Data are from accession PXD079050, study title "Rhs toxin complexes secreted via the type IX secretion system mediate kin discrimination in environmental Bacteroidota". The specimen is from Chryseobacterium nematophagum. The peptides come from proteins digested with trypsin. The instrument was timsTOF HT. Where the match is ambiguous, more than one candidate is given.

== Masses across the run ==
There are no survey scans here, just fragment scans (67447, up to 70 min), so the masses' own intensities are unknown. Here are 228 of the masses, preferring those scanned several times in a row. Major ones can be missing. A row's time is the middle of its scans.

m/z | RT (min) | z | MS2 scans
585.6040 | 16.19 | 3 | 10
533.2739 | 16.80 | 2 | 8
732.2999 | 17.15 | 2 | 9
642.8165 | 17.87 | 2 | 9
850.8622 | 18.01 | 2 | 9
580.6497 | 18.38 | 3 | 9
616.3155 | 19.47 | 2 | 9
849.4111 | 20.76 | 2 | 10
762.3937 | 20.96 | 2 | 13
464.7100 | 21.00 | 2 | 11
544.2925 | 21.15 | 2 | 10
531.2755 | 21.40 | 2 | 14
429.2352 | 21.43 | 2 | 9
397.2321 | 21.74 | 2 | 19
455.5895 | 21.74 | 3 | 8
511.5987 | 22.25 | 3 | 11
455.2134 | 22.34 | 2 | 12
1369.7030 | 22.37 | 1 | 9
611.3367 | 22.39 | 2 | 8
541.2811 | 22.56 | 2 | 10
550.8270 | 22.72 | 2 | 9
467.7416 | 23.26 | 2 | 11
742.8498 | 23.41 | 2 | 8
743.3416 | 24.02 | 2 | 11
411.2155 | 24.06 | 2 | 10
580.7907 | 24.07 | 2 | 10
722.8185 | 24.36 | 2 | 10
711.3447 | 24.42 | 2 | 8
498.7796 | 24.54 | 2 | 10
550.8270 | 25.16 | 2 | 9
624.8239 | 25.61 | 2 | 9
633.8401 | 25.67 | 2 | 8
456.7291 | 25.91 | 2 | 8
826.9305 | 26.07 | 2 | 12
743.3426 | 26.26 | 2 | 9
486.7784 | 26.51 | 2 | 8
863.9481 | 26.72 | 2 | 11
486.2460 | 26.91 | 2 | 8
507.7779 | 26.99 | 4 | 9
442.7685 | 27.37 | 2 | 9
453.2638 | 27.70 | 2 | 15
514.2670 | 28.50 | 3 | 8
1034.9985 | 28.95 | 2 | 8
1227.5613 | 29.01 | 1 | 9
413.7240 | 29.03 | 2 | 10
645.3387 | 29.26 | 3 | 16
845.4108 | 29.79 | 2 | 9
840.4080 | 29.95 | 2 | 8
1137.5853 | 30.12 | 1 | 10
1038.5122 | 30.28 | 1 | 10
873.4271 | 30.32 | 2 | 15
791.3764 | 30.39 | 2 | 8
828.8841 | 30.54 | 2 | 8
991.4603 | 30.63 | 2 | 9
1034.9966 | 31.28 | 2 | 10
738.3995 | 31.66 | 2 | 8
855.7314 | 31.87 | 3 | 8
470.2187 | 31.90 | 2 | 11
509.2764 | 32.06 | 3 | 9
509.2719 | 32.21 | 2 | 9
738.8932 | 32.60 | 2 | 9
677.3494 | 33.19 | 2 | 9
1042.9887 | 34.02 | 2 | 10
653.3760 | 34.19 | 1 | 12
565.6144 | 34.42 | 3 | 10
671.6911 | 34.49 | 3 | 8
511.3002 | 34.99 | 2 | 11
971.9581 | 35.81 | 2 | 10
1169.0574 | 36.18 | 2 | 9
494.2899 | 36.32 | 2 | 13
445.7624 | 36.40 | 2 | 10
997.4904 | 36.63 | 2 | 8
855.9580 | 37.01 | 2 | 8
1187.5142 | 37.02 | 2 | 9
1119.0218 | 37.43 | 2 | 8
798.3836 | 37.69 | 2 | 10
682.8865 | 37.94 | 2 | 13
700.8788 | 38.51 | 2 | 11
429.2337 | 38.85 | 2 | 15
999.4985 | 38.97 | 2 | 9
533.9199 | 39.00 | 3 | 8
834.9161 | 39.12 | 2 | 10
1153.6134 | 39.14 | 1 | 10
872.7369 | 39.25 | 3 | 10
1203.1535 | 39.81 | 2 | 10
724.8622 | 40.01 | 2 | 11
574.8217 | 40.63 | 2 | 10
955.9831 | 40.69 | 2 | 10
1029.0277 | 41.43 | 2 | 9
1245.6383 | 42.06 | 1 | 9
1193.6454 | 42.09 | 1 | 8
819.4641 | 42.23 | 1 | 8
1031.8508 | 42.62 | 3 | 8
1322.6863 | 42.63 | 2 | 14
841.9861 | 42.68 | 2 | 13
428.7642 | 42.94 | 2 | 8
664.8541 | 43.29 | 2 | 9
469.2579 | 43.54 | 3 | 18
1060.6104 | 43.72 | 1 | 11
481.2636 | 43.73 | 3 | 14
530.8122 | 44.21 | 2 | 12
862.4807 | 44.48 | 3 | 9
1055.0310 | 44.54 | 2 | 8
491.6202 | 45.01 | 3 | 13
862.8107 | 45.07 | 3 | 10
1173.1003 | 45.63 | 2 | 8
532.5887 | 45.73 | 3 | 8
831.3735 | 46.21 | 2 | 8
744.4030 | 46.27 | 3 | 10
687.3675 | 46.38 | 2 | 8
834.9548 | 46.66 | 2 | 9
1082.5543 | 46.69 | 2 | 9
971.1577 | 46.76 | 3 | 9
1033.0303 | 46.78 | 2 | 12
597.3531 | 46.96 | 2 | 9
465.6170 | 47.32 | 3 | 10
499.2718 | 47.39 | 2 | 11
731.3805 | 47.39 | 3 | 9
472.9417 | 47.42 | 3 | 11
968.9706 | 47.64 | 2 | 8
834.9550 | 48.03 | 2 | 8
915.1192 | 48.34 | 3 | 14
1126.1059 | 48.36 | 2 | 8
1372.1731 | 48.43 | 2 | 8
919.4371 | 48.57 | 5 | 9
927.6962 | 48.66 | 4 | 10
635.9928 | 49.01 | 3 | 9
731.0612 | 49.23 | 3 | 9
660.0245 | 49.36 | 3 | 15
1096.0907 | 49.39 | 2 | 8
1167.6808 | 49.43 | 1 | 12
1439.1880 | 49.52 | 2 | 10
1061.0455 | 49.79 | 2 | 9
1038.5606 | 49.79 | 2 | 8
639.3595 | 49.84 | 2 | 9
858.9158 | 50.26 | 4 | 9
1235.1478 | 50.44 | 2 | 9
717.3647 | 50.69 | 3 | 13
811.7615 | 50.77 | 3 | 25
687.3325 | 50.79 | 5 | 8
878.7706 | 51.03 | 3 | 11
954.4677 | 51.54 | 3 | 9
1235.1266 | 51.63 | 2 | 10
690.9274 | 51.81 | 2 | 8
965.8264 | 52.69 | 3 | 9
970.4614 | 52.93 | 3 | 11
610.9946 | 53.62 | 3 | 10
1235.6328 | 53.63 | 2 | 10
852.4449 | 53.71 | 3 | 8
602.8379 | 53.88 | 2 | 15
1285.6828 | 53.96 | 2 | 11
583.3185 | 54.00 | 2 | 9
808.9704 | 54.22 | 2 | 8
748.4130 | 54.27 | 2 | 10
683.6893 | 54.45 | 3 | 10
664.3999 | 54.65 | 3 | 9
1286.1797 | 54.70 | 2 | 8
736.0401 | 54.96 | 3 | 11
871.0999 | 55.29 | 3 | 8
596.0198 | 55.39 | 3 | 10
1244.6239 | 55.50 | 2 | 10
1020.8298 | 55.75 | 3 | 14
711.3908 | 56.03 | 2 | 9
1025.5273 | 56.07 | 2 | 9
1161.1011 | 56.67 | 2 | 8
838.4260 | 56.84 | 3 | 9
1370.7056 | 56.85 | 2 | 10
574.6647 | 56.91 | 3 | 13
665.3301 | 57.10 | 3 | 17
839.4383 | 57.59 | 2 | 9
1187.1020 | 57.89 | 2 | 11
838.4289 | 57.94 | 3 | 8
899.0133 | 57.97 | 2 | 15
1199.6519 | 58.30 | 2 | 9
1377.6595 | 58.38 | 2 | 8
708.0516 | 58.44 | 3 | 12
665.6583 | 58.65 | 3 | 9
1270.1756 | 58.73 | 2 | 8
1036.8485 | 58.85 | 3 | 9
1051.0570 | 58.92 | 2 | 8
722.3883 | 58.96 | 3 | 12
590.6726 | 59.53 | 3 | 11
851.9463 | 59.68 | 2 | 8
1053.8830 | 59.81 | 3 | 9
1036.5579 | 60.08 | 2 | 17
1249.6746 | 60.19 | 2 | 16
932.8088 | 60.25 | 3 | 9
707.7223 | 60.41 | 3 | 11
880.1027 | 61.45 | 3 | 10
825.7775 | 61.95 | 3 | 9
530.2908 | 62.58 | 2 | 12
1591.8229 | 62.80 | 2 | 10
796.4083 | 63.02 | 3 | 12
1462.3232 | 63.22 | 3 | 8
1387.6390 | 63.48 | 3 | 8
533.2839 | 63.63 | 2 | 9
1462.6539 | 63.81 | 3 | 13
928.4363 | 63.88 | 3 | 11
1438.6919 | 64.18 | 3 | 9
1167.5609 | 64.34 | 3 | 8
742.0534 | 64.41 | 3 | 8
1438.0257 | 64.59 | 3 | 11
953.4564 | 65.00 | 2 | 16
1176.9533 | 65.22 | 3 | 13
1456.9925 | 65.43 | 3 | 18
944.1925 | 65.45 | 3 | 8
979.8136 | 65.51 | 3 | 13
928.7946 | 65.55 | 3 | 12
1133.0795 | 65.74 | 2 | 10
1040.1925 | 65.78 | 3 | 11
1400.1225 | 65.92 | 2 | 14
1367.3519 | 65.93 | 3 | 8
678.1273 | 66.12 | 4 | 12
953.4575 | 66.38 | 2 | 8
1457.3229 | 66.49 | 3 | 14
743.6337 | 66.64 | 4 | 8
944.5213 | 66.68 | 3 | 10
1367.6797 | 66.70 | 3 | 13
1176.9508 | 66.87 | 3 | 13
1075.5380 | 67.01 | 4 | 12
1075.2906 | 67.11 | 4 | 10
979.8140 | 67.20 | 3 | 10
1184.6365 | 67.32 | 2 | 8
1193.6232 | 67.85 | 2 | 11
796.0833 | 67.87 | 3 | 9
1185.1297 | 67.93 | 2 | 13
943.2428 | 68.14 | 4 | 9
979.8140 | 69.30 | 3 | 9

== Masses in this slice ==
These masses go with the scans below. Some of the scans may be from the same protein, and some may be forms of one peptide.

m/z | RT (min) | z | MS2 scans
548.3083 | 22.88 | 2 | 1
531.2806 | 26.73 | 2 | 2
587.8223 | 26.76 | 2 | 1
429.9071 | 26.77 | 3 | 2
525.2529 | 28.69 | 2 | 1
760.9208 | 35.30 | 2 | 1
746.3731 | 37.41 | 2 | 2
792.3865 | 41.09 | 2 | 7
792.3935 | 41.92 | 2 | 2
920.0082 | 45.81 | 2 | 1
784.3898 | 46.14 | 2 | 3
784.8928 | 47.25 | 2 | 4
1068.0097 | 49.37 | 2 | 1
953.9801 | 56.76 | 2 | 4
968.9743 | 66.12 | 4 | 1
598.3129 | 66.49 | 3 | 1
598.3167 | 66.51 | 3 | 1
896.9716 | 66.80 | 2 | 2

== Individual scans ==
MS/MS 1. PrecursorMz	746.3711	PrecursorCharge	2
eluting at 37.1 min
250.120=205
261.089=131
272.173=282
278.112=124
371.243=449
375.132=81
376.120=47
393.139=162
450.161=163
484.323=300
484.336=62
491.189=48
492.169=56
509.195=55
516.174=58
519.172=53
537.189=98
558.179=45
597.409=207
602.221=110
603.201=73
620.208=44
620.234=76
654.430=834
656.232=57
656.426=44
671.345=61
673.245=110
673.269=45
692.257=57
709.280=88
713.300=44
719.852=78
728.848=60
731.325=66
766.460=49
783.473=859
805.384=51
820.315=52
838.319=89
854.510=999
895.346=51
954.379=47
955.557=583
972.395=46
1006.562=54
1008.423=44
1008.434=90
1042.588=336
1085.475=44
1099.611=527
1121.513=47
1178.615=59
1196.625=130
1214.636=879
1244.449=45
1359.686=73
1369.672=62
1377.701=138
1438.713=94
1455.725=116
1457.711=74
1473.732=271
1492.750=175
Best candidate: NYDGSTAEGLIVPR, near certain, 99%
Source protein: Fibrobacter succinogenes major paralogous domain-containing protein (D1632_14990, A0A3M7L8D6)
Marked peaks:
250.120=205 a2
261.089=131 b2-17
272.173=282 y2
278.112=124 b2
371.243=449 y3
375.132=81 b3-18
376.120=47 n/a
393.139=162 b3
450.161=163 b4
484.323=300 y4
484.336=62 n/a
491.189=48 n/a
492.169=56 n/a
509.195=55 a5
516.174=58 n/a
519.172=53 n/a
537.189=98 b5
558.179=45 n/a
597.409=207 y5
602.221=110 n/a
603.201=73 n/a
620.208=44 n/a
620.234=76 b6-18
654.430=834 y6
656.232=57 n/a
656.426=44 n/a
671.345=61 n/a
673.245=110 n/a
673.269=45 n/a
692.257=57 b7-17
709.280=88 b7
713.300=44 n/a
719.852=78 n/a
728.848=60 n/a
731.325=66 n/a
766.460=49 n/a
783.473=859 y7
805.384=51 n/a
820.315=52 b8-18
838.319=89 b8
854.510=999 y8
895.346=51 b9
954.379=47 n/a
955.557=583 y9
972.395=46 n/a
1006.562=54 n/a
1008.423=44 b10
1008.434=90 n/a
1042.588=336 y10
1085.475=44 n/a
1099.611=527 y11
1121.513=47 b11
1178.615=59 n/a
1196.625=130 y12-18
1214.636=879 y12
1244.449=45 n/a
1359.686=73 y13-18
1369.672=62 n/a
1377.701=138 y13
1438.713=94 n/a
1455.725=116 n/a
1457.711=74 n/a
1473.732=271 n/a
1492.750=175 n/a

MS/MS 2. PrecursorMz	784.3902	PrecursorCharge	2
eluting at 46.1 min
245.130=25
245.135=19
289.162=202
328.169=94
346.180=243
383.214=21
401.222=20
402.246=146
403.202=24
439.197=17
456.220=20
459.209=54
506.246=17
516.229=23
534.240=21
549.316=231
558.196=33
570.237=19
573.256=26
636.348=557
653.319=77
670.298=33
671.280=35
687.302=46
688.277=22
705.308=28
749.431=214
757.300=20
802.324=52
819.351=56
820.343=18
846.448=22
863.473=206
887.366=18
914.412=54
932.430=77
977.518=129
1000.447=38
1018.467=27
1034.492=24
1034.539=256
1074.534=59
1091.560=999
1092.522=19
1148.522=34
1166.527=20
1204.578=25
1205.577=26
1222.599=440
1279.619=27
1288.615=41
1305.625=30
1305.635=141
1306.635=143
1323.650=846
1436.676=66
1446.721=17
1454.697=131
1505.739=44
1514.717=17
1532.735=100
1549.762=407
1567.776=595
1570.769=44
Best candidate: LMTMGGNNLSFIGGR, near certain, 99%
Source protein: Fibrobacter succinogenes major paralogous domain-containing protein (D1632_14990, A0A3M7L8D6)
Marked peaks:
245.130=25 b2
245.135=19 n/a
289.162=202 y3
328.169=94 b3-18
346.180=243 b3
383.214=21 n/a
401.222=20 n/a
402.246=146 y4
403.202=24 n/a
439.197=17 n/a
456.220=20 n/a
459.209=54 b4-18
506.246=17 a5
516.229=23 b5-18
534.240=21 b5
549.316=231 y5
558.196=33 n/a
570.237=19 n/a
573.256=26 b6-18
636.348=557 y6
653.319=77 y13-18^2
670.298=33 n/a
671.280=35 n/a
687.302=46 b7-18
688.277=22 b7-17
705.308=28 b7
749.431=214 y7
757.300=20 n/a
802.324=52 b8-17
819.351=56 b8
820.343=18 n/a
846.448=22 y8-17
863.473=206 y8
887.366=18 n/a
914.412=54 n/a
932.430=77 b9
977.518=129 y9
1000.447=38 n/a
1018.467=27 n/a
1034.492=24 n/a
1034.539=256 y10
1074.534=59 y11-17
1091.560=999 y11
1092.522=19 n/a
1148.522=34 b11-18
1166.527=20 b11
1204.578=25 n/a
1205.577=26 y12-17
1222.599=440 y12
1279.619=27 b12
1288.615=41 n/a
1305.625=30 n/a
1305.635=141 y13-18
1306.635=143 y13-17
1323.650=846 y13
1436.676=66 y14-18
1446.721=17 n/a
1454.697=131 y14
1505.739=44 n/a
1514.717=17 n/a
1532.735=100 n/a
1549.762=407 n/a
1567.776=595 precursor
1570.769=44 n/a

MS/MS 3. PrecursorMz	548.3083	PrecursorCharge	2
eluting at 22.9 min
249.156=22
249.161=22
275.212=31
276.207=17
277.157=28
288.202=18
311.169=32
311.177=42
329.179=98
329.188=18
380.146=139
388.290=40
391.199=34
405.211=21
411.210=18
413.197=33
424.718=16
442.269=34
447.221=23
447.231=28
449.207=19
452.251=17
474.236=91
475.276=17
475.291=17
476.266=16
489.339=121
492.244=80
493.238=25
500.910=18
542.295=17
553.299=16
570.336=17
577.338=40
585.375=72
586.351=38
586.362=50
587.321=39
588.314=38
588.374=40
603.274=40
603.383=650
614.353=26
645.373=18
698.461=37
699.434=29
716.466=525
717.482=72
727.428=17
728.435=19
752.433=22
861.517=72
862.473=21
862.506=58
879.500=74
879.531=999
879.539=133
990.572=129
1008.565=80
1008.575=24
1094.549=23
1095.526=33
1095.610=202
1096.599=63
Best candidate: SEYINTLKK, near certain, 99%
Source protein: Uncharacterized protein (D1632_08690, A0A3M7LA83)
Marked peaks:
249.156=22 n/a
249.161=22 int. YI-28
275.212=31 y2
276.207=17 n/a
277.157=28 int. YI
288.202=18 n/a
311.169=32 n/a
311.177=42 n/a
329.179=98 n/a
329.188=18 n/a
380.146=139 b3
388.290=40 y3
391.199=34 int. YIN
405.211=21 n/a
411.210=18 n/a
413.197=33 n/a
424.718=16 n/a
442.269=34 int. INTL
447.221=23 n/a
447.231=28 n/a
449.207=19 n/a
452.251=17 n/a
474.236=91 n/a
475.276=17 n/a
475.291=17 n/a
476.266=16 n/a
489.339=121 y4
492.244=80 int. YINT
493.238=25 n/a
500.910=18 n/a
542.295=17 n/a
553.299=16 n/a
570.336=17 n/a
577.338=40 n/a
585.375=72 y5-18
586.351=38 y5-17
586.362=50 n/a
587.321=39 n/a
588.314=38 n/a
588.374=40 n/a
603.274=40 n/a
603.383=650 y5
614.353=26 n/a
645.373=18 n/a
698.461=37 y6-18
699.434=29 y6-17
716.466=525 y6
717.482=72 n/a
727.428=17 n/a
728.435=19 n/a
752.433=22 n/a
861.517=72 y7-18
862.473=21 n/a
862.506=58 y7-17
879.500=74 n/a
879.531=999 y7
879.539=133 n/a
990.572=129 y8-18
1008.565=80 n/a
1008.575=24 y8
1094.549=23 n/a
1095.526=33 n/a
1095.610=202 precursor
1096.599=63 n/a

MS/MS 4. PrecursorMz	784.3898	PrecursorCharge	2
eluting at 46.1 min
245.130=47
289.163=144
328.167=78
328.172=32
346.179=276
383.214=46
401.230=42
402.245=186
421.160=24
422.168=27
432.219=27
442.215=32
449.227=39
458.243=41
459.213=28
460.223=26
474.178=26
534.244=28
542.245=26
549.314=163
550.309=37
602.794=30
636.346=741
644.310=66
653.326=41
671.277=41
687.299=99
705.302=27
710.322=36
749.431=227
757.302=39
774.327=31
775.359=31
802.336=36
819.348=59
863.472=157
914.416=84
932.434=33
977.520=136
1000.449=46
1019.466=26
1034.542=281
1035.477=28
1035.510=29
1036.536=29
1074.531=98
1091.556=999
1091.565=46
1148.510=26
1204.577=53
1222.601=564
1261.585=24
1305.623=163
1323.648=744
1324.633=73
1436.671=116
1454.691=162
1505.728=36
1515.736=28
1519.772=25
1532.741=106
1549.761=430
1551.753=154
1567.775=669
The same precursor as scan 2 and at about the same time. The peaks in common include that scan's y7, y8, y9, y10, y11, y12, y13 and y14.
Best candidate: LMTMGGNNLSFIGGR, near certain, 99%
Source protein: Fibrobacter succinogenes major paralogous domain-containing protein (D1632_14990, A0A3M7L8D6)
Marked peaks:
245.130=47 b2
289.163=144 y3
328.167=78 b3-18
328.172=32 n/a
346.179=276 b3
383.214=46 n/a
401.230=42 n/a
402.245=186 y4
421.160=24 int. MTMG
422.168=27 n/a
432.219=27 n/a
442.215=32 n/a
449.227=39 n/a
458.243=41 n/a
459.213=28 b4-18
460.223=26 n/a
474.178=26 n/a
534.244=28 b5
542.245=26 n/a
549.314=163 y5
550.309=37 n/a
602.794=30 y12-18^2
636.346=741 y6
644.310=66 n/a
653.326=41 y13-18^2
671.277=41 n/a
687.299=99 b7-18
705.302=27 b7
710.322=36 n/a
749.431=227 y7
757.302=39 n/a
774.327=31 n/a
775.359=31 n/a
802.336=36 n/a
819.348=59 b8
863.472=157 y8
914.416=84 b9-18
932.434=33 b9
977.520=136 y9
1000.449=46 n/a
1019.466=26 b10
1034.542=281 y10
1035.477=28 n/a
1035.510=29 n/a
1036.536=29 n/a
1074.531=98 y11-17
1091.556=999 y11
1091.565=46 n/a
1148.510=26 b11-18
1204.577=53 y12-18
1222.601=564 y12
1261.585=24 n/a
1305.623=163 y13-18
1323.648=744 y13
1324.633=73 n/a
1436.671=116 y14-18
1454.691=162 y14
1505.728=36 n/a
1515.736=28 n/a
1519.772=25 n/a
1532.741=106 n/a
1549.761=430 n/a
1551.753=154 n/a
1567.775=669 precursor

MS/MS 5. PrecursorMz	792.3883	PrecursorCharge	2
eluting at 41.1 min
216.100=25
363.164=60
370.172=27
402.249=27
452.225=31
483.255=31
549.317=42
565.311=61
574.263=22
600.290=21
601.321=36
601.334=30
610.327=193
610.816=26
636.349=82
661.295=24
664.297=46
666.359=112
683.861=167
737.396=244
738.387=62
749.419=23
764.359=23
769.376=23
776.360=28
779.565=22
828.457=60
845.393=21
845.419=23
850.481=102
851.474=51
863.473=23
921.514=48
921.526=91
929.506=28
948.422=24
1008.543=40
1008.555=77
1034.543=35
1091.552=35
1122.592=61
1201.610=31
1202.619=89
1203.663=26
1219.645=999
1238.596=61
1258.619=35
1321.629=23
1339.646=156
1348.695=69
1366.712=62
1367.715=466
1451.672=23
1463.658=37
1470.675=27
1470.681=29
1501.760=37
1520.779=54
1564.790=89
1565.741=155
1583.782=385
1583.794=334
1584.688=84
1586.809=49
Compared with scan 2, the neutral mass is about 16.00 Da heavier. Recurring here: scan 2's y4, y5, y6, y7, y8, y10 and y11. Moved by the same mass: scan 2's b9 to 948.422, y12 to 1238.596, y13 to 1339.646, y14 to 1470.681.
Best candidate: LMTM[Oxidation]GGNNLSFIGGR, very likely, 90%
Source protein: Fibrobacter succinogenes major paralogous domain-containing protein (D1632_14990, A0A3M7L8D6)
Marked peaks:
216.100=25 n/a
363.164=60 n/a
370.172=27 n/a
402.249=27 y4
452.225=31 n/a
483.255=31 n/a
549.317=42 y5
565.311=61 n/a
574.263=22 n/a
600.290=21 n/a
601.321=36 n/a
601.334=30 n/a
610.327=193 n/a
610.816=26 n/a
636.349=82 y6
661.295=24 n/a
664.297=46 n/a
666.359=112 n/a
683.861=167 n/a
737.396=244 n/a
738.387=62 n/a
749.419=23 y7
764.359=23 n/a
769.376=23 n/a
776.360=28 n/a
779.565=22 n/a
828.457=60 n/a
845.393=21 n/a
845.419=23 n/a
850.481=102 n/a
851.474=51 n/a
863.473=23 y8
921.514=48 n/a
921.526=91 n/a
929.506=28 n/a
948.422=24 b9
1008.543=40 n/a
1008.555=77 n/a
1034.543=35 y10
1091.552=35 y11
1122.592=61 n/a
1201.610=31 n/a
1202.619=89 n/a
1203.663=26 n/a
1219.645=999 n/a
1238.596=61 y12
1258.619=35 n/a
1321.629=23 y13-18
1339.646=156 y13
1348.695=69 n/a
1366.712=62 n/a
1367.715=466 n/a
1451.672=23 n/a
1463.658=37 n/a
1470.675=27 n/a
1470.681=29 y14
1501.760=37 n/a
1520.779=54 n/a
1564.790=89 n/a
1565.741=155 n/a
1583.782=385 n/a
1583.794=334 n/a
1584.688=84 n/a
1586.809=49 n/a
Likely co-fragmented peptide: SQFPNSAIATINYR [z=2] - b2 216.100, b3 363.164, y3 452.225, y4 565.311, b5 574.263, b6 661.295, y5 666.359, y6 737.396, b8 845.419, y7 850.481, y8 921.514, y9 1008.543, y10 1122.592, y11 1219.645, y12 1366.712

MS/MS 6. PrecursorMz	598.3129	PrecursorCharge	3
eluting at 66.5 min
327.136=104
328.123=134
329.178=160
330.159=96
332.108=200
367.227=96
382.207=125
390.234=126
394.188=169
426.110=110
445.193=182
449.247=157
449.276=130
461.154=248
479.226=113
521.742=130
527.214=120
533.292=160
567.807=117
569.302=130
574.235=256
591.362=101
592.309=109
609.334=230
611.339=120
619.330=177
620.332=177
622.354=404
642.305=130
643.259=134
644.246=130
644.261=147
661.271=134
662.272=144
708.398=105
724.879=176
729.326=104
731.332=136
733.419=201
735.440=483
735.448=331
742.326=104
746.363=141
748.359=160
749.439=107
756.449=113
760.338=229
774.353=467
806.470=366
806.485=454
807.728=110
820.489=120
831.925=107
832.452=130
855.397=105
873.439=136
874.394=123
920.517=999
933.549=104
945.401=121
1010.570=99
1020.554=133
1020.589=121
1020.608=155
Best candidate: LSDEESLVNAINTIFK, near certain, 99%
Source protein: DNA-binding response regulator (D1632_06150, A0A3M7LAK0)
Marked peaks:
327.136=104 n/a
328.123=134 n/a
329.178=160 n/a
330.159=96 n/a
332.108=200 int. SDE
367.227=96 n/a
382.207=125 n/a
390.234=126 y3-17
394.188=169 n/a
426.110=110 n/a
445.193=182 b4
449.247=157 n/a
449.276=130 n/a
461.154=248 int. SDEE
479.226=113 n/a
521.742=130 n/a
527.214=120 n/a
533.292=160 n/a
567.807=117 n/a
569.302=130 n/a
574.235=256 b5
591.362=101 n/a
592.309=109 precursor-18^3
609.334=230 n/a
611.339=120 n/a
619.330=177 n/a
620.332=177 n/a
622.354=404 y5
642.305=130 n/a
643.259=134 b6-18
644.246=130 n/a
644.261=147 n/a
661.271=134 b6
662.272=144 n/a
708.398=105 n/a
724.879=176 n/a
729.326=104 n/a
731.332=136 n/a
733.419=201 n/a
735.440=483 y6
735.448=331 n/a
742.326=104 n/a
746.363=141 n/a
748.359=160 n/a
749.439=107 n/a
756.449=113 n/a
760.338=229 n/a
774.353=467 b7
806.470=366 y7
806.485=454 n/a
807.728=110 n/a
820.489=120 n/a
831.925=107 y15-17^2
832.452=130 n/a
855.397=105 n/a
873.439=136 n/a
874.394=123 n/a
920.517=999 y8
933.549=104 n/a
945.401=121 n/a
1010.570=99 n/a
1020.554=133 n/a
1020.589=121 n/a
1020.608=155 n/a

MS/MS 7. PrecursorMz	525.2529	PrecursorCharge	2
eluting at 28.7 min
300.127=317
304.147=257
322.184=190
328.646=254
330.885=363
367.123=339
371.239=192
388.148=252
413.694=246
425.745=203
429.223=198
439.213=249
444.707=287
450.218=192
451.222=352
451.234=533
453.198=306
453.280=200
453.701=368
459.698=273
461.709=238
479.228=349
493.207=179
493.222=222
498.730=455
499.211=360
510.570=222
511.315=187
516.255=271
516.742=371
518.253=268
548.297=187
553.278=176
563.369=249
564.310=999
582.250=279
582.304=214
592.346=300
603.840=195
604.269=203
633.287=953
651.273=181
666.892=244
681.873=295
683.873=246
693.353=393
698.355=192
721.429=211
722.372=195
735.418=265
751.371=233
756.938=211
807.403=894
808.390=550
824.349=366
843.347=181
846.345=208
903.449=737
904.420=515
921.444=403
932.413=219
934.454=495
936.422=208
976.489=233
Best candidate: GANGGELEFR, near certain, 99%
Source protein: Fibrobacter succinogenes major paralogous domain-containing protein (D1632_14990, A0A3M7L8D6)
Marked peaks:
300.127=317 b4
304.147=257 n/a
322.184=190 y2
328.646=254 n/a
330.885=363 n/a
367.123=339 n/a
371.239=192 n/a
388.148=252 n/a
413.694=246 n/a
425.745=203 n/a
429.223=198 n/a
439.213=249 n/a
444.707=287 n/a
450.218=192 n/a
451.222=352 n/a
451.234=533 y3
453.198=306 n/a
453.280=200 n/a
453.701=368 n/a
459.698=273 n/a
461.709=238 n/a
479.228=349 n/a
493.207=179 n/a
493.222=222 n/a
498.730=455 n/a
499.211=360 n/a
510.570=222 n/a
511.315=187 n/a
516.255=271 precursor-18^2
516.742=371 precursor-17^2
518.253=268 n/a
548.297=187 n/a
553.278=176 n/a
563.369=249 n/a
564.310=999 y4
582.250=279 b7-17
582.304=214 n/a
592.346=300 n/a
603.840=195 n/a
604.269=203 n/a
633.287=953 n/a
651.273=181 n/a
666.892=244 n/a
681.873=295 n/a
683.873=246 n/a
693.353=393 y5
698.355=192 n/a
721.429=211 n/a
722.372=195 n/a
735.418=265 n/a
751.371=233 n/a
756.938=211 n/a
807.403=894 y7
808.390=550 n/a
824.349=366 n/a
843.347=181 n/a
846.345=208 n/a
903.449=737 y8-18
904.420=515 y8-17
921.444=403 y8
932.413=219 n/a
934.454=495 n/a
936.422=208 n/a
976.489=233 n/a

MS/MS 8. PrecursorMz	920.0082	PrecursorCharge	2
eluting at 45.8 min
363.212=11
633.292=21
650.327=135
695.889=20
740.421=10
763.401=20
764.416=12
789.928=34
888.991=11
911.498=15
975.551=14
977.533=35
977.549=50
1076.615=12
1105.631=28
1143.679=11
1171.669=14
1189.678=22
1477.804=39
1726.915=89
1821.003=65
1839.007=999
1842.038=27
Best candidate: IFTSGLN[Deamidated]KLTLPASGYR, very likely, 95%
Source protein: Fibrobacter succinogenes major paralogous domain-containing protein (D1632_14990, A0A3M7L8D6)
Marked peaks:
363.212=11 n/a
633.292=21 y6-17
650.327=135 y6
695.889=20 y13^2
740.421=10 n/a
763.401=20 y7
764.416=12 n/a
789.928=34 y15^2
888.991=11 n/a
911.498=15 precursor-17^2
975.551=14 b9
977.533=35 n/a
977.549=50 y9
1076.615=12 b10
1105.631=28 y10
1143.679=11 n/a
1171.669=14 b11-18
1189.678=22 b11
1477.804=39 y14
1726.915=89 n/a
1821.003=65 n/a
1839.007=999 precursor
1842.038=27 n/a

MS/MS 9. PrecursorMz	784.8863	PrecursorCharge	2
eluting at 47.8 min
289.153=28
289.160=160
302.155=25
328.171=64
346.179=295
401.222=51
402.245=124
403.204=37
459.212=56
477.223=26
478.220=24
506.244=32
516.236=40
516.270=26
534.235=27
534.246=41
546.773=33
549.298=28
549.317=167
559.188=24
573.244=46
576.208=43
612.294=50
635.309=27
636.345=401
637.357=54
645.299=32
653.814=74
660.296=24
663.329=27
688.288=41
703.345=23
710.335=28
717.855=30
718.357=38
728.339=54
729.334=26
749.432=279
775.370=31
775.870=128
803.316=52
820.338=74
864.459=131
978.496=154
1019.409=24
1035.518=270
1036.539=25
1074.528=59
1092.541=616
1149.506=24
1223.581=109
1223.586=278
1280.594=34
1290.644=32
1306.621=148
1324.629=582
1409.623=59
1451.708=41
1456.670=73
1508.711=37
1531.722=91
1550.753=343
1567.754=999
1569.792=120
Against scan 2, the neutral mass is about 0.99 Da heavier. Shared peaks include that scan's b3, b5, y3, y4, y5, y6 and y7. Moved by the same mass: that scan's b8 to 820.338, b12 to 1280.594, y8 to 864.459, y9 to 978.496, y10 to 1035.518.
Best candidate: LMTMGGNN[Deamidated]LSFIGGR, near certain, 99%
Source protein: Fibrobacter succinogenes major paralogous domain-containing protein (D1632_14990, A0A3M7L8D6)
Marked peaks:
289.153=28 n/a
289.160=160 y3
302.155=25 n/a
328.171=64 b3-18
346.179=295 b3
401.222=51 n/a
402.245=124 y4
403.204=37 n/a
459.212=56 b4-18
477.223=26 b4
478.220=24 n/a
506.244=32 a5
516.236=40 b5-18
516.270=26 n/a
534.235=27 n/a
534.246=41 b5
546.773=33 y11^2
549.298=28 n/a
549.317=167 y5
559.188=24 n/a
573.244=46 b6-18
576.208=43 n/a
612.294=50 y12^2
635.309=27 n/a
636.345=401 y6
637.357=54 n/a
645.299=32 n/a
653.814=74 y13-18^2
660.296=24 n/a
663.329=27 n/a
688.288=41 b7-17
703.345=23 n/a
710.335=28 n/a
717.855=30 n/a
718.357=38 n/a
728.339=54 y14^2
729.334=26 n/a
749.432=279 y7
775.370=31 n/a
775.870=128 precursor-18^2
803.316=52 b8-17
820.338=74 b8
864.459=131 y8
978.496=154 y9
1019.409=24 n/a
1035.518=270 y10
1036.539=25 n/a
1074.528=59 y11-18
1092.541=616 y11
1149.506=24 b11-18
1223.581=109 n/a
1223.586=278 y12
1280.594=34 b12
1290.644=32 n/a
1306.621=148 y13-18
1324.629=582 y13
1409.623=59 n/a
1451.708=41 n/a
1456.670=73 n/a
1508.711=37 n/a
1531.722=91 n/a
1550.753=343 n/a
1567.754=999 n/a
1569.792=120 n/a

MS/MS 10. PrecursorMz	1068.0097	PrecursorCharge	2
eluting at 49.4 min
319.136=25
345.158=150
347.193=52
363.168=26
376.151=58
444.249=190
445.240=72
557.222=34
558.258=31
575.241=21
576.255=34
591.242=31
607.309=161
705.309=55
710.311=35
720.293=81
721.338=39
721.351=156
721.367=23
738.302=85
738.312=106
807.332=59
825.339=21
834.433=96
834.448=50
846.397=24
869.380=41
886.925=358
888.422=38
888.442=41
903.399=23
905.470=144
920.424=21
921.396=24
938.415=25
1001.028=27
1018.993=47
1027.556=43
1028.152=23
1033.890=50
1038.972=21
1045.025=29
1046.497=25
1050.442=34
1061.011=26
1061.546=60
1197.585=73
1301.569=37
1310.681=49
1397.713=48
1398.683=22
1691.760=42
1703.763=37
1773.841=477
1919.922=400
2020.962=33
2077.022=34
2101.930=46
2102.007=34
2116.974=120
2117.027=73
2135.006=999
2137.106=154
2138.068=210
Best candidate: NTFPDYSLEYAINYPEAK, near certain, 99%
Source protein: DNA-binding response regulator (D1632_06150, A0A3M7LAK0)
Marked peaks:
319.136=25 n/a
345.158=150 b3-18
347.193=52 y3
363.168=26 b3
376.151=58 int. PDY
444.249=190 y4
445.240=72 n/a
557.222=34 n/a
558.258=31 n/a
575.241=21 b5
576.255=34 n/a
591.242=31 n/a
607.309=161 y5
705.309=55 int. PDYSLE
710.311=35 a6
720.293=81 b6-18
721.338=39 n/a
721.351=156 y6
721.367=23 n/a
738.302=85 n/a
738.312=106 b6
807.332=59 b7-18
825.339=21 b7
834.433=96 y7
834.448=50 n/a
846.397=24 n/a
869.380=41 n/a
886.925=358 y15^2
888.422=38 n/a
888.442=41 y8-17
903.399=23 n/a
905.470=144 y8
920.424=21 b8-18
921.396=24 b8-17
938.415=25 b8
1001.028=27 n/a
1018.993=47 n/a
1027.556=43 n/a
1028.152=23 n/a
1033.890=50 n/a
1038.972=21 n/a
1045.025=29 n/a
1046.497=25 n/a
1050.442=34 b9-17
1061.011=26 n/a
1061.546=60 n/a
1197.585=73 y10
1301.569=37 b11
1310.681=49 y11
1397.713=48 y12
1398.683=22 n/a
1691.760=42 b14
1703.763=37 n/a
1773.841=477 n/a
1919.922=400 y16
2020.962=33 y17
2077.022=34 n/a
2101.930=46 n/a
2102.007=34 n/a
2116.974=120 n/a
2117.027=73 n/a
2135.006=999 precursor
2137.106=154 n/a
2138.068=210 n/a

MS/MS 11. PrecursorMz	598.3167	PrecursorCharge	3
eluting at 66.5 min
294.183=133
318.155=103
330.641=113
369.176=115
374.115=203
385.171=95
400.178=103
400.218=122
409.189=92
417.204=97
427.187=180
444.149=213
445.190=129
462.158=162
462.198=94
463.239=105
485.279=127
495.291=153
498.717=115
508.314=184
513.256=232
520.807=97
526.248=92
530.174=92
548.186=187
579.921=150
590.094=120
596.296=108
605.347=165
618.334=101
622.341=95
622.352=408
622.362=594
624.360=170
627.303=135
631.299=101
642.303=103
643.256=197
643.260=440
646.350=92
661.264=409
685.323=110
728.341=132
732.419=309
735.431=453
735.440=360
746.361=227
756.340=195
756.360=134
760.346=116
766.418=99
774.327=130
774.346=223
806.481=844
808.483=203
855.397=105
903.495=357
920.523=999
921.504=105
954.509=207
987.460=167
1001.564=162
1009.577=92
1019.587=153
Same precursor as scan 6 and at about the same time. Recurring here: scan 6's b4, b6, b7, y5, y6, y7 and y8.
Best candidate: LSDEESLVNAINTIFK, near certain, 99%
Source protein: DNA-binding response regulator (D1632_06150, A0A3M7LAK0)
Marked peaks:
294.183=133 y2
318.155=103 n/a
330.641=113 n/a
369.176=115 n/a
374.115=203 n/a
385.171=95 n/a
400.178=103 n/a
400.218=122 int. AINT
409.189=92 n/a
417.204=97 n/a
427.187=180 b4-18
444.149=213 n/a
445.190=129 b4
462.158=162 n/a
462.198=94 n/a
463.239=105 n/a
485.279=127 n/a
495.291=153 n/a
498.717=115 n/a
508.314=184 y4
513.256=232 n/a
520.807=97 n/a
526.248=92 n/a
530.174=92 n/a
548.186=187 n/a
579.921=150 n/a
590.094=120 n/a
596.296=108 n/a
605.347=165 n/a
618.334=101 n/a
622.341=95 n/a
622.352=408 y5
622.362=594 n/a
624.360=170 n/a
627.303=135 n/a
631.299=101 n/a
642.303=103 n/a
643.256=197 b6-18
643.260=440 n/a
646.350=92 n/a
661.264=409 b6
685.323=110 n/a
728.341=132 n/a
732.419=309 n/a
735.431=453 n/a
735.440=360 y6
746.361=227 a7
756.340=195 b7-18
756.360=134 n/a
760.346=116 n/a
766.418=99 n/a
774.327=130 n/a
774.346=223 b7
806.481=844 y7
808.483=203 n/a
855.397=105 b8-18
903.495=357 y8-17
920.523=999 y8
921.504=105 n/a
954.509=207 n/a
987.460=167 b9
1001.564=162 y9-18
1009.577=92 n/a
1019.587=153 y9

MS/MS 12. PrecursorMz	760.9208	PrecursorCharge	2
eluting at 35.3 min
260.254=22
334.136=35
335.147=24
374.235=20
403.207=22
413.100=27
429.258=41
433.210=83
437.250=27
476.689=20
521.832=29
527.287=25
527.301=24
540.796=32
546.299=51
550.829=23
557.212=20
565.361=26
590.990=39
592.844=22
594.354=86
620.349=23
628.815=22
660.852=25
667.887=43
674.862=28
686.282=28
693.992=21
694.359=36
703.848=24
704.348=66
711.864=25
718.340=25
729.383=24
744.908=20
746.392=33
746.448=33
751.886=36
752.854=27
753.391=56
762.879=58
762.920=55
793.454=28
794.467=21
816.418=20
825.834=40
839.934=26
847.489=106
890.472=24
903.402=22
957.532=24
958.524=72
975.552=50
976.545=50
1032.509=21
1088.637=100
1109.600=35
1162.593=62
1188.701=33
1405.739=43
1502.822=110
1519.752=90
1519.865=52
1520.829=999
Best candidate: DAFVLQTGKIEATK, very likely, 90%
Source protein: Uncharacterized protein (D1632_08690, A0A3M7LA83)
Marked peaks:
260.254=22 n/a
334.136=35 b3
335.147=24 n/a
374.235=20 n/a
403.207=22 n/a
413.100=27 n/a
429.258=41 n/a
433.210=83 b4
437.250=27 n/a
476.689=20 n/a
521.832=29 n/a
527.287=25 n/a
527.301=24 n/a
540.796=32 n/a
546.299=51 b5
550.829=23 n/a
557.212=20 n/a
565.361=26 n/a
590.990=39 n/a
592.844=22 n/a
594.354=86 y11^2
620.349=23 n/a
628.815=22 n/a
660.852=25 n/a
667.887=43 y12^2
674.862=28 n/a
686.282=28 n/a
693.992=21 n/a
694.359=36 n/a
703.848=24 n/a
704.348=66 n/a
711.864=25 n/a
718.340=25 n/a
729.383=24 n/a
744.908=20 n/a
746.392=33 n/a
746.448=33 y7
751.886=36 n/a
752.854=27 n/a
753.391=56 n/a
762.879=58 n/a
762.920=55 n/a
793.454=28 n/a
794.467=21 n/a
816.418=20 n/a
825.834=40 n/a
839.934=26 n/a
847.489=106 y8
890.472=24 n/a
903.402=22 n/a
957.532=24 y9-18
958.524=72 y9-17
975.552=50 y9
976.545=50 n/a
1032.509=21 n/a
1088.637=100 y10
1109.600=35 n/a
1162.593=62 n/a
1188.701=33 n/a
1405.739=43 n/a
1502.822=110 n/a
1519.752=90 n/a
1519.865=52 n/a
1520.829=999 precursor

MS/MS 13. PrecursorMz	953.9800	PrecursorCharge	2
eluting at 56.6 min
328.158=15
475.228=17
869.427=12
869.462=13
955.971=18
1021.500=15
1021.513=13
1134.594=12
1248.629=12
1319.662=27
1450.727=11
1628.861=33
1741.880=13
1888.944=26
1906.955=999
Best candidate: NNVFLANLSTIDDTIEK, very likely, 90%
Source protein: Uncharacterized protein (D1632_08690, A0A3M7LA83)
Marked peaks:
328.158=15 b3
475.228=17 b4
869.427=12 n/a
869.462=13 n/a
955.971=18 n/a
1021.500=15 y9
1021.513=13 n/a
1134.594=12 y10
1248.629=12 y11
1319.662=27 y12
1450.727=11 n/a
1628.861=33 n/a
1741.880=13 n/a
1888.944=26 n/a
1906.955=999 precursor

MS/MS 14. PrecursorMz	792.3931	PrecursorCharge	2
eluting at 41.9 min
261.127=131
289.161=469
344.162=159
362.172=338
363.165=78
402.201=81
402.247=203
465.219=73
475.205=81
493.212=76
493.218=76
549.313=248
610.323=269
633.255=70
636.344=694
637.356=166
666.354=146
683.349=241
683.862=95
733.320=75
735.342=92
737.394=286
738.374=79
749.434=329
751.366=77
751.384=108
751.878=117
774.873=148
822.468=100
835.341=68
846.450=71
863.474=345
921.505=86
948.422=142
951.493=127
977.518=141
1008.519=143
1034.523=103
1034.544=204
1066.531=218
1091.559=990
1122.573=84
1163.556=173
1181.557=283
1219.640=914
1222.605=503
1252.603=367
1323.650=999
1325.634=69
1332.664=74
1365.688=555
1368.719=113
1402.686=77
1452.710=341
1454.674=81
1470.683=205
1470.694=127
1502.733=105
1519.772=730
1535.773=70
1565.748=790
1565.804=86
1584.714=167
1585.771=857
Same precursor as scan 5. A modification may sit on another residue here, which would move the fragments between the two sites. The peaks in common include that scan's y4, y5, y6, y7, y8, y10, y11 and y14.
Best candidate: LM[Oxidation]TMGGNNLSFIGGR, near certain, 99%
Source protein: Fibrobacter succinogenes major paralogous domain-containing protein (D1632_14990, A0A3M7L8D6)
Marked peaks:
261.127=131 b2
289.161=469 y3
344.162=159 b3-18
362.172=338 b3
363.165=78 n/a
402.201=81 n/a
402.247=203 y4
465.219=73 a4
475.205=81 b4-18
493.212=76 n/a
493.218=76 b4
549.313=248 y5
610.323=269 n/a
633.255=70 n/a
636.344=694 y6
637.356=166 n/a
666.354=146 n/a
683.349=241 n/a
683.862=95 n/a
733.320=75 n/a
735.342=92 n/a
737.394=286 n/a
738.374=79 n/a
749.434=329 y7
751.366=77 n/a
751.384=108 n/a
751.878=117 n/a
774.873=148 n/a
822.468=100 n/a
835.341=68 b8
846.450=71 y8-17
863.474=345 y8
921.505=86 n/a
948.422=142 b9
951.493=127 n/a
977.518=141 y9
1008.519=143 n/a
1034.523=103 n/a
1034.544=204 y10
1066.531=218 n/a
1091.559=990 y11
1122.573=84 n/a
1163.556=173 n/a
1181.557=283 n/a
1219.640=914 n/a
1222.605=503 y12
1252.603=367 n/a
1323.650=999 y13
1325.634=69 n/a
1332.664=74 n/a
1365.688=555 n/a
1368.719=113 n/a
1402.686=77 n/a
1452.710=341 n/a
1454.674=81 n/a
1470.683=205 y14
1470.694=127 n/a
1502.733=105 n/a
1519.772=730 n/a
1535.773=70 n/a
1565.748=790 n/a
1565.804=86 n/a
1584.714=167 n/a
1585.771=857 n/a
Likely co-fragmented peptide: MSLADDEGKYWLR [z=2] - b6 633.255, y6 822.468, y8 1066.531, y9 1181.557, y10 1252.603, y11 1365.688, y12 1452.710

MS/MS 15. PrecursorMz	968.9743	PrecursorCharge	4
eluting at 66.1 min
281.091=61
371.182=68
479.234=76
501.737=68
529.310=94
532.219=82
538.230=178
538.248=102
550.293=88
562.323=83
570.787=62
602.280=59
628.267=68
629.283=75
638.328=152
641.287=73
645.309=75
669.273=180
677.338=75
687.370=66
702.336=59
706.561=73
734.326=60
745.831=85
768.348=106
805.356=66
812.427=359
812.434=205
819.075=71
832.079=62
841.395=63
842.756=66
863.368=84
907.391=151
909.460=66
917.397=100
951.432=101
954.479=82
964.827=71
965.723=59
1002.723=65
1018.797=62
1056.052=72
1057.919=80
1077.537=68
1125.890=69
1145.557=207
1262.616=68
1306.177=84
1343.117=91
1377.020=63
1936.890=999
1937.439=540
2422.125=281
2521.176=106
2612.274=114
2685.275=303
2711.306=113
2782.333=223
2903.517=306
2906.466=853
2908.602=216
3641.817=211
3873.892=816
Best candidate: MTGNQLFDAIATGVYTMDQHGAVVYIYTPADEPKR, very likely, 90%
Source protein: Fibrobacter succinogenes major paralogous domain-containing protein (D1632_14990, A0A3M7L8D6)
Marked peaks:
281.091=61 n/a
371.182=68 n/a
479.234=76 n/a
501.737=68 n/a
529.310=94 y4
532.219=82 b5
538.230=178 n/a
538.248=102 n/a
550.293=88 n/a
562.323=83 n/a
570.787=62 n/a
602.280=59 n/a
628.267=68 b6-17
629.283=75 n/a
638.328=152 n/a
641.287=73 n/a
645.309=75 b6
669.273=180 n/a
677.338=75 n/a
687.370=66 n/a
702.336=59 n/a
706.561=73 n/a
734.326=60 n/a
745.831=85 n/a
768.348=106 n/a
805.356=66 n/a
812.427=359 y7
812.434=205 n/a
819.075=71 n/a
832.079=62 n/a
841.395=63 n/a
842.756=66 n/a
863.368=84 n/a
907.391=151 b8
909.460=66 n/a
917.397=100 n/a
951.432=101 n/a
954.479=82 n/a
964.827=71 n/a
965.723=59 n/a
1002.723=65 n/a
1018.797=62 n/a
1056.052=72 n/a
1057.919=80 n/a
1077.537=68 n/a
1125.890=69 n/a
1145.557=207 n/a
1262.616=68 n/a
1306.177=84 n/a
1343.117=91 n/a
1377.020=63 n/a
1936.890=999 n/a
1937.439=540 n/a
2422.125=281 b23
2521.176=106 b24
2612.274=114 n/a
2685.275=303 n/a
2711.306=113 y24
2782.333=223 y25
2903.517=306 n/a
2906.466=853 n/a
2908.602=216 n/a
3641.817=211 n/a
3873.892=816 n/a

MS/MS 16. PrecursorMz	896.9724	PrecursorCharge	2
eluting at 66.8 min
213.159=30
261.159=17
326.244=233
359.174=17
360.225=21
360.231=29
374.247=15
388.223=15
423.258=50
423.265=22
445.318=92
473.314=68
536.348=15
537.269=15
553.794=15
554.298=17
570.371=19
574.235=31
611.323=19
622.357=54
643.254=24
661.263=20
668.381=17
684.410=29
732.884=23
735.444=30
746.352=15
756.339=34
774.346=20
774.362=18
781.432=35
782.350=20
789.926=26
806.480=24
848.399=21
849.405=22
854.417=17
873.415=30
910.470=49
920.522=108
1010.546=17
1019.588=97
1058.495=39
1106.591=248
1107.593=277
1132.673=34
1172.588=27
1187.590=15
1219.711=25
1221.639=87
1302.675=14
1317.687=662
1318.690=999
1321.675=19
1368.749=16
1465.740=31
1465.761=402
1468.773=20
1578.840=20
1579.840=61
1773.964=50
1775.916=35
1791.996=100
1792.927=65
Same neutral mass as scan 11, at another charge and at about the same time. Recurring here: scan 11's b6, b7, y5, y6, y7, y8 and y9.
Best candidate: LSDEESLVNAINTIFK, very likely, 90%
Source protein: DNA-binding response regulator (D1632_06150, A0A3M7LAK0)
Marked peaks:
213.159=30 n/a
261.159=17 n/a
326.244=233 n/a
359.174=17 n/a
360.225=21 n/a
360.231=29 n/a
374.247=15 n/a
388.223=15 n/a
423.258=50 n/a
423.265=22 n/a
445.318=92 n/a
473.314=68 n/a
536.348=15 n/a
537.269=15 n/a
553.794=15 n/a
554.298=17 n/a
570.371=19 n/a
574.235=31 b5
611.323=19 n/a
622.357=54 y5
643.254=24 b6-18
661.263=20 b6
668.381=17 n/a
684.410=29 n/a
732.884=23 n/a
735.444=30 y6
746.352=15 a7
756.339=34 b7-18
774.346=20 b7
774.362=18 n/a
781.432=35 n/a
782.350=20 n/a
789.926=26 n/a
806.480=24 y7
848.399=21 n/a
849.405=22 n/a
854.417=17 n/a
873.415=30 b8
910.470=49 n/a
920.522=108 y8
1010.546=17 n/a
1019.588=97 y9
1058.495=39 b10
1106.591=248 n/a
1107.593=277 n/a
1132.673=34 y10
1172.588=27 n/a
1187.590=15 n/a
1219.711=25 y11
1221.639=87 n/a
1302.675=14 n/a
1317.687=662 n/a
1318.690=999 n/a
1321.675=19 n/a
1368.749=16 n/a
1465.740=31 n/a
1465.761=402 n/a
1468.773=20 n/a
1578.840=20 n/a
1579.840=61 n/a
1773.964=50 n/a
1775.916=35 n/a
1791.996=100 n/a
1792.927=65 precursor
Likely co-fragmented peptide: IVLFPNPVENMLYIK [z=2] - b2 213.159, b3 326.244, y3 423.258, b4 473.314, y4 536.348, b6 684.410, y6 781.432, y7 910.470, y9 1106.591, y11 1317.687

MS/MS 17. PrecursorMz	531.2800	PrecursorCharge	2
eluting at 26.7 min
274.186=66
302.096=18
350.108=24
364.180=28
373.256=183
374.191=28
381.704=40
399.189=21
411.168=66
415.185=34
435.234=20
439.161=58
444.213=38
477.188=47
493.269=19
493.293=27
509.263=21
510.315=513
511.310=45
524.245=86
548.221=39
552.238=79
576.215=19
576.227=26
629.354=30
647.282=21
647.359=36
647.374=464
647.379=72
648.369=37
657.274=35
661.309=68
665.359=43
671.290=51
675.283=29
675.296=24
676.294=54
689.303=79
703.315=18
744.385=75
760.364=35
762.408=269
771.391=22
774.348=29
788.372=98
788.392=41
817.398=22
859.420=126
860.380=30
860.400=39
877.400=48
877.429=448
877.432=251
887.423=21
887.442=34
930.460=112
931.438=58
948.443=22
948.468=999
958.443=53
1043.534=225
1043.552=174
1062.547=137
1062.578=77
Best candidate: IADDHHVVR, near certain, 99%
Source protein: DNA-binding response regulator (D1632_06150, A0A3M7LAK0)
Marked peaks:
274.186=66 y2
302.096=18 int. ADD
350.108=24 n/a
364.180=28 n/a
373.256=183 y3
374.191=28 int. HHV
381.704=40 y6^2
399.189=21 n/a
411.168=66 n/a
415.185=34 b4
435.234=20 n/a
439.161=58 int. ADDH
444.213=38 n/a
477.188=47 n/a
493.269=19 n/a
493.293=27 y4-17
509.263=21 n/a
510.315=513 y4
511.310=45 n/a
524.245=86 a5
548.221=39 n/a
552.238=79 b5
576.215=19 n/a
576.227=26 n/a
629.354=30 n/a
647.282=21 n/a
647.359=36 n/a
647.374=464 y5
647.379=72 n/a
648.369=37 n/a
657.274=35 n/a
661.309=68 a6
665.359=43 n/a
671.290=51 b6-18
675.283=29 n/a
675.296=24 n/a
676.294=54 n/a
689.303=79 b6
703.315=18 n/a
744.385=75 y6-18
760.364=35 n/a
762.408=269 y6
771.391=22 n/a
774.348=29 n/a
788.372=98 b7
788.392=41 n/a
817.398=22 n/a
859.420=126 y7-18
860.380=30 n/a
860.400=39 y7-17
877.400=48 n/a
877.429=448 y7
877.432=251 n/a
887.423=21 n/a
887.442=34 b8
930.460=112 y8-18
931.438=58 y8-17
948.443=22 n/a
948.468=999 y8
958.443=53 n/a
1043.534=225 n/a
1043.552=174 n/a
1062.547=137 n/a
1062.578=77 n/a

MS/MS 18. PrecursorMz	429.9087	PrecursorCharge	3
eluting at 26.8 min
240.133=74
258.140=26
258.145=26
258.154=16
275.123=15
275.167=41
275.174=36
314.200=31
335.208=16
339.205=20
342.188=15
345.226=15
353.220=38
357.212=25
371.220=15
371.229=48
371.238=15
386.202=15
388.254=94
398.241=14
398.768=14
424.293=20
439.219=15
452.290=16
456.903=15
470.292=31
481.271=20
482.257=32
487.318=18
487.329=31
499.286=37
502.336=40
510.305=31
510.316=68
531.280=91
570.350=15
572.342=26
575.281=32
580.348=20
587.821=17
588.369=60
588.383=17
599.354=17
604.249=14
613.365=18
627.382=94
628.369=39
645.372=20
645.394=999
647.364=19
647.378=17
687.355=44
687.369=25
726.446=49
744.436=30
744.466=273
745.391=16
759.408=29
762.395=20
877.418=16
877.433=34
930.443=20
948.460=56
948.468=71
Against scan 17, this peptide measures about 226.16 Da heavier. Shared peaks include scan 17's y4, y5, y7 and y8.
Best candidate: ILIADDHHVVR, very likely, 90%
Source protein: DNA-binding response regulator (D1632_06150, A0A3M7LAK0)
Marked peaks:
240.133=74 n/a
258.140=26 n/a
258.145=26 n/a
258.154=16 n/a
275.123=15 n/a
275.167=41 n/a
275.174=36 n/a
314.200=31 n/a
335.208=16 n/a
339.205=20 n/a
342.188=15 n/a
345.226=15 n/a
353.220=38 n/a
357.212=25 n/a
371.220=15 n/a
371.229=48 n/a
371.238=15 n/a
386.202=15 n/a
388.254=94 n/a
398.241=14 n/a
398.768=14 n/a
424.293=20 n/a
439.219=15 y7^2
452.290=16 n/a
456.903=15 n/a
470.292=31 n/a
481.271=20 n/a
482.257=32 n/a
487.318=18 n/a
487.329=31 n/a
499.286=37 n/a
502.336=40 n/a
510.305=31 n/a
510.316=68 y4
531.280=91 y9^2
570.350=15 n/a
572.342=26 n/a
575.281=32 n/a
580.348=20 n/a
587.821=17 y10^2
588.369=60 n/a
588.383=17 n/a
599.354=17 n/a
604.249=14 n/a
613.365=18 n/a
627.382=94 n/a
628.369=39 n/a
645.372=20 n/a
645.394=999 n/a
647.364=19 n/a
647.378=17 y5
687.355=44 n/a
687.369=25 n/a
726.446=49 n/a
744.436=30 n/a
744.466=273 n/a
745.391=16 n/a
759.408=29 n/a
762.395=20 n/a
877.418=16 n/a
877.433=34 y7
930.443=20 n/a
948.460=56 n/a
948.468=71 y8
Likely co-fragmented peptide: LVGTVIQK [z=2] - y2 275.174, b4 371.229, y3 388.254, y4 487.329, y6 645.394, y7 744.466

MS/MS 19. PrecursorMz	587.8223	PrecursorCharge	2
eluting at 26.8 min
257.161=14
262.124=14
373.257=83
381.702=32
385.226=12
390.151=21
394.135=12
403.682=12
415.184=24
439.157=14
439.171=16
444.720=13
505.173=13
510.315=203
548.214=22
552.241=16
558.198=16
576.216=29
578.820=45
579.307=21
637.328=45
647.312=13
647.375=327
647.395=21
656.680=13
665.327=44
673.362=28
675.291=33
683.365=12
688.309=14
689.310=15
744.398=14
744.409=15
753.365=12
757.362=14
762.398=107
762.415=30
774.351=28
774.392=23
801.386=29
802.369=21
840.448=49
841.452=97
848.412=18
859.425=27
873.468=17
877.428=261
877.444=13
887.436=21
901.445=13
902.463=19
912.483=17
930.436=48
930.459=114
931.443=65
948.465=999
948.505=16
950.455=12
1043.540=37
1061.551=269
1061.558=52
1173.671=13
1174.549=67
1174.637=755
Relative to scan 18, this peptide measures about 113.07 Da lighter. Recurring here: that scan's y4, y5, y7 and y8.
Best candidate: LIADDHHVVR, near certain, 99%
Source protein: DNA-binding response regulator (D1632_06150, A0A3M7LAK0)
Marked peaks:
257.161=14 y2-17
262.124=14 n/a
373.257=83 y3
381.702=32 y6^2
385.226=12 n/a
390.151=21 int. DHH
394.135=12 n/a
403.682=12 n/a
415.184=24 int. IADD
439.157=14 int. ADDH
439.171=16 n/a
444.720=13 n/a
505.173=13 n/a
510.315=203 y4
548.214=22 n/a
552.241=16 n/a
558.198=16 n/a
576.216=29 n/a
578.820=45 precursor-18^2
579.307=21 precursor-17^2
637.328=45 a6
647.312=13 b6-18
647.375=327 y5
647.395=21 n/a
656.680=13 n/a
665.327=44 b6
673.362=28 n/a
675.291=33 n/a
683.365=12 n/a
688.309=14 n/a
689.310=15 n/a
744.398=14 y6-18
744.409=15 n/a
753.365=12 n/a
757.362=14 n/a
762.398=107 y6
762.415=30 n/a
774.351=28 n/a
774.392=23 n/a
801.386=29 n/a
802.369=21 n/a
840.448=49 n/a
841.452=97 n/a
848.412=18 n/a
859.425=27 y7-18
873.468=17 n/a
877.428=261 y7
877.444=13 n/a
887.436=21 n/a
901.445=13 b8
902.463=19 n/a
912.483=17 n/a
930.436=48 n/a
930.459=114 y8-18
931.443=65 y8-17
948.465=999 y8
948.505=16 n/a
950.455=12 n/a
1043.540=37 y9-18
1061.551=269 y9
1061.558=52 n/a
1173.671=13 n/a
1174.549=67 n/a
1174.637=755 precursor

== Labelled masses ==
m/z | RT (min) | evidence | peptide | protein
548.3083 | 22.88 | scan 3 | SEYINTLKK | Uncharacterized protein (A0A3M7LA83)
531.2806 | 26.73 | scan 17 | IADDHHVVR | DNA-binding response regulator (A0A3M7LAK0)
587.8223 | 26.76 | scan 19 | LIADDHHVVR | DNA-binding response regulator (A0A3M7LAK0)
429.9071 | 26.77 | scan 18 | ILIADDHHVVR | DNA-binding response regulator (A0A3M7LAK0)
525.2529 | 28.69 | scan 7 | GANGGELEFR | Fibrobacter succinogenes major paralogous domain-containing protein (A0A3M7L8D6)
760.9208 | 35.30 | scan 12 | DAFVLQTGKIEATK | Uncharacterized protein (A0A3M7LA83)
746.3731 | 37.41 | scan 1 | NYDGSTAEGLIVPR | Fibrobacter succinogenes major paralogous domain-containing protein (A0A3M7L8D6)
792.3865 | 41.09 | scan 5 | LMTM[Oxidation]GGNNLSFIGGR | Fibrobacter succinogenes major paralogous domain-containing protein (A0A3M7L8D6)
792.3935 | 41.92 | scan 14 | LM[Oxidation]TMGGNNLSFIGGR | Fibrobacter succinogenes major paralogous domain-containing protein (A0A3M7L8D6)
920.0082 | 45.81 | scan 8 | IFTSGLN[Deamidated]KLTLPASGYR | Fibrobacter succinogenes major paralogous domain-containing protein (A0A3M7L8D6)
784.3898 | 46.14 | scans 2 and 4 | LMTMGGNNLSFIGGR | Fibrobacter succinogenes major paralogous domain-containing protein (A0A3M7L8D6)
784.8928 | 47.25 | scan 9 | LMTMGGNN[Deamidated]LSFIGGR | Fibrobacter succinogenes major paralogous domain-containing protein (A0A3M7L8D6)
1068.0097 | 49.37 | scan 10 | NTFPDYSLEYAINYPEAK | DNA-binding response regulator (A0A3M7LAK0)
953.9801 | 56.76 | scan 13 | NNVFLANLSTIDDTIEK | Uncharacterized protein (A0A3M7LA83)
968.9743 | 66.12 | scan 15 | MTGNQLFDAIATGVYTMDQHGAVVYIYTPADEPKR | Fibrobacter succinogenes major paralogous domain-containing protein (A0A3M7L8D6)
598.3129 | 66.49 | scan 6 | LSDEESLVNAINTIFK | DNA-binding response regulator (A0A3M7LAK0)
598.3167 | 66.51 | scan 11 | LSDEESLVNAINTIFK | DNA-binding response regulator (A0A3M7LAK0)
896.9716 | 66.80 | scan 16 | LSDEESLVNAINTIFK | DNA-binding response regulator (A0A3M7LAK0)

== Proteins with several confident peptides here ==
- Scans 1, 2, 4, 5, 7, 8, 9, 14 and 15: 5 peptides of Fibrobacter succinogenes major paralogous domain-containing protein (D1632_14990, A0A3M7L8D6). These scans cover residues 37-85, 128-142 and 552-578 of its 623 residues.
- Scans 3, 12 and 13: 3 peptides of Uncharacterized protein (D1632_08690, A0A3M7LA83). These scans cover residues 83-108 and 125-138 of its 175 residues.
- Scans 6, 10, 11, 16, 17, 18 and 19: 5 peptides of DNA-binding response regulator (D1632_06150, A0A3M7LAK0). These scans cover residues 5-15, 24-41 and 105-120 of its 204 residues.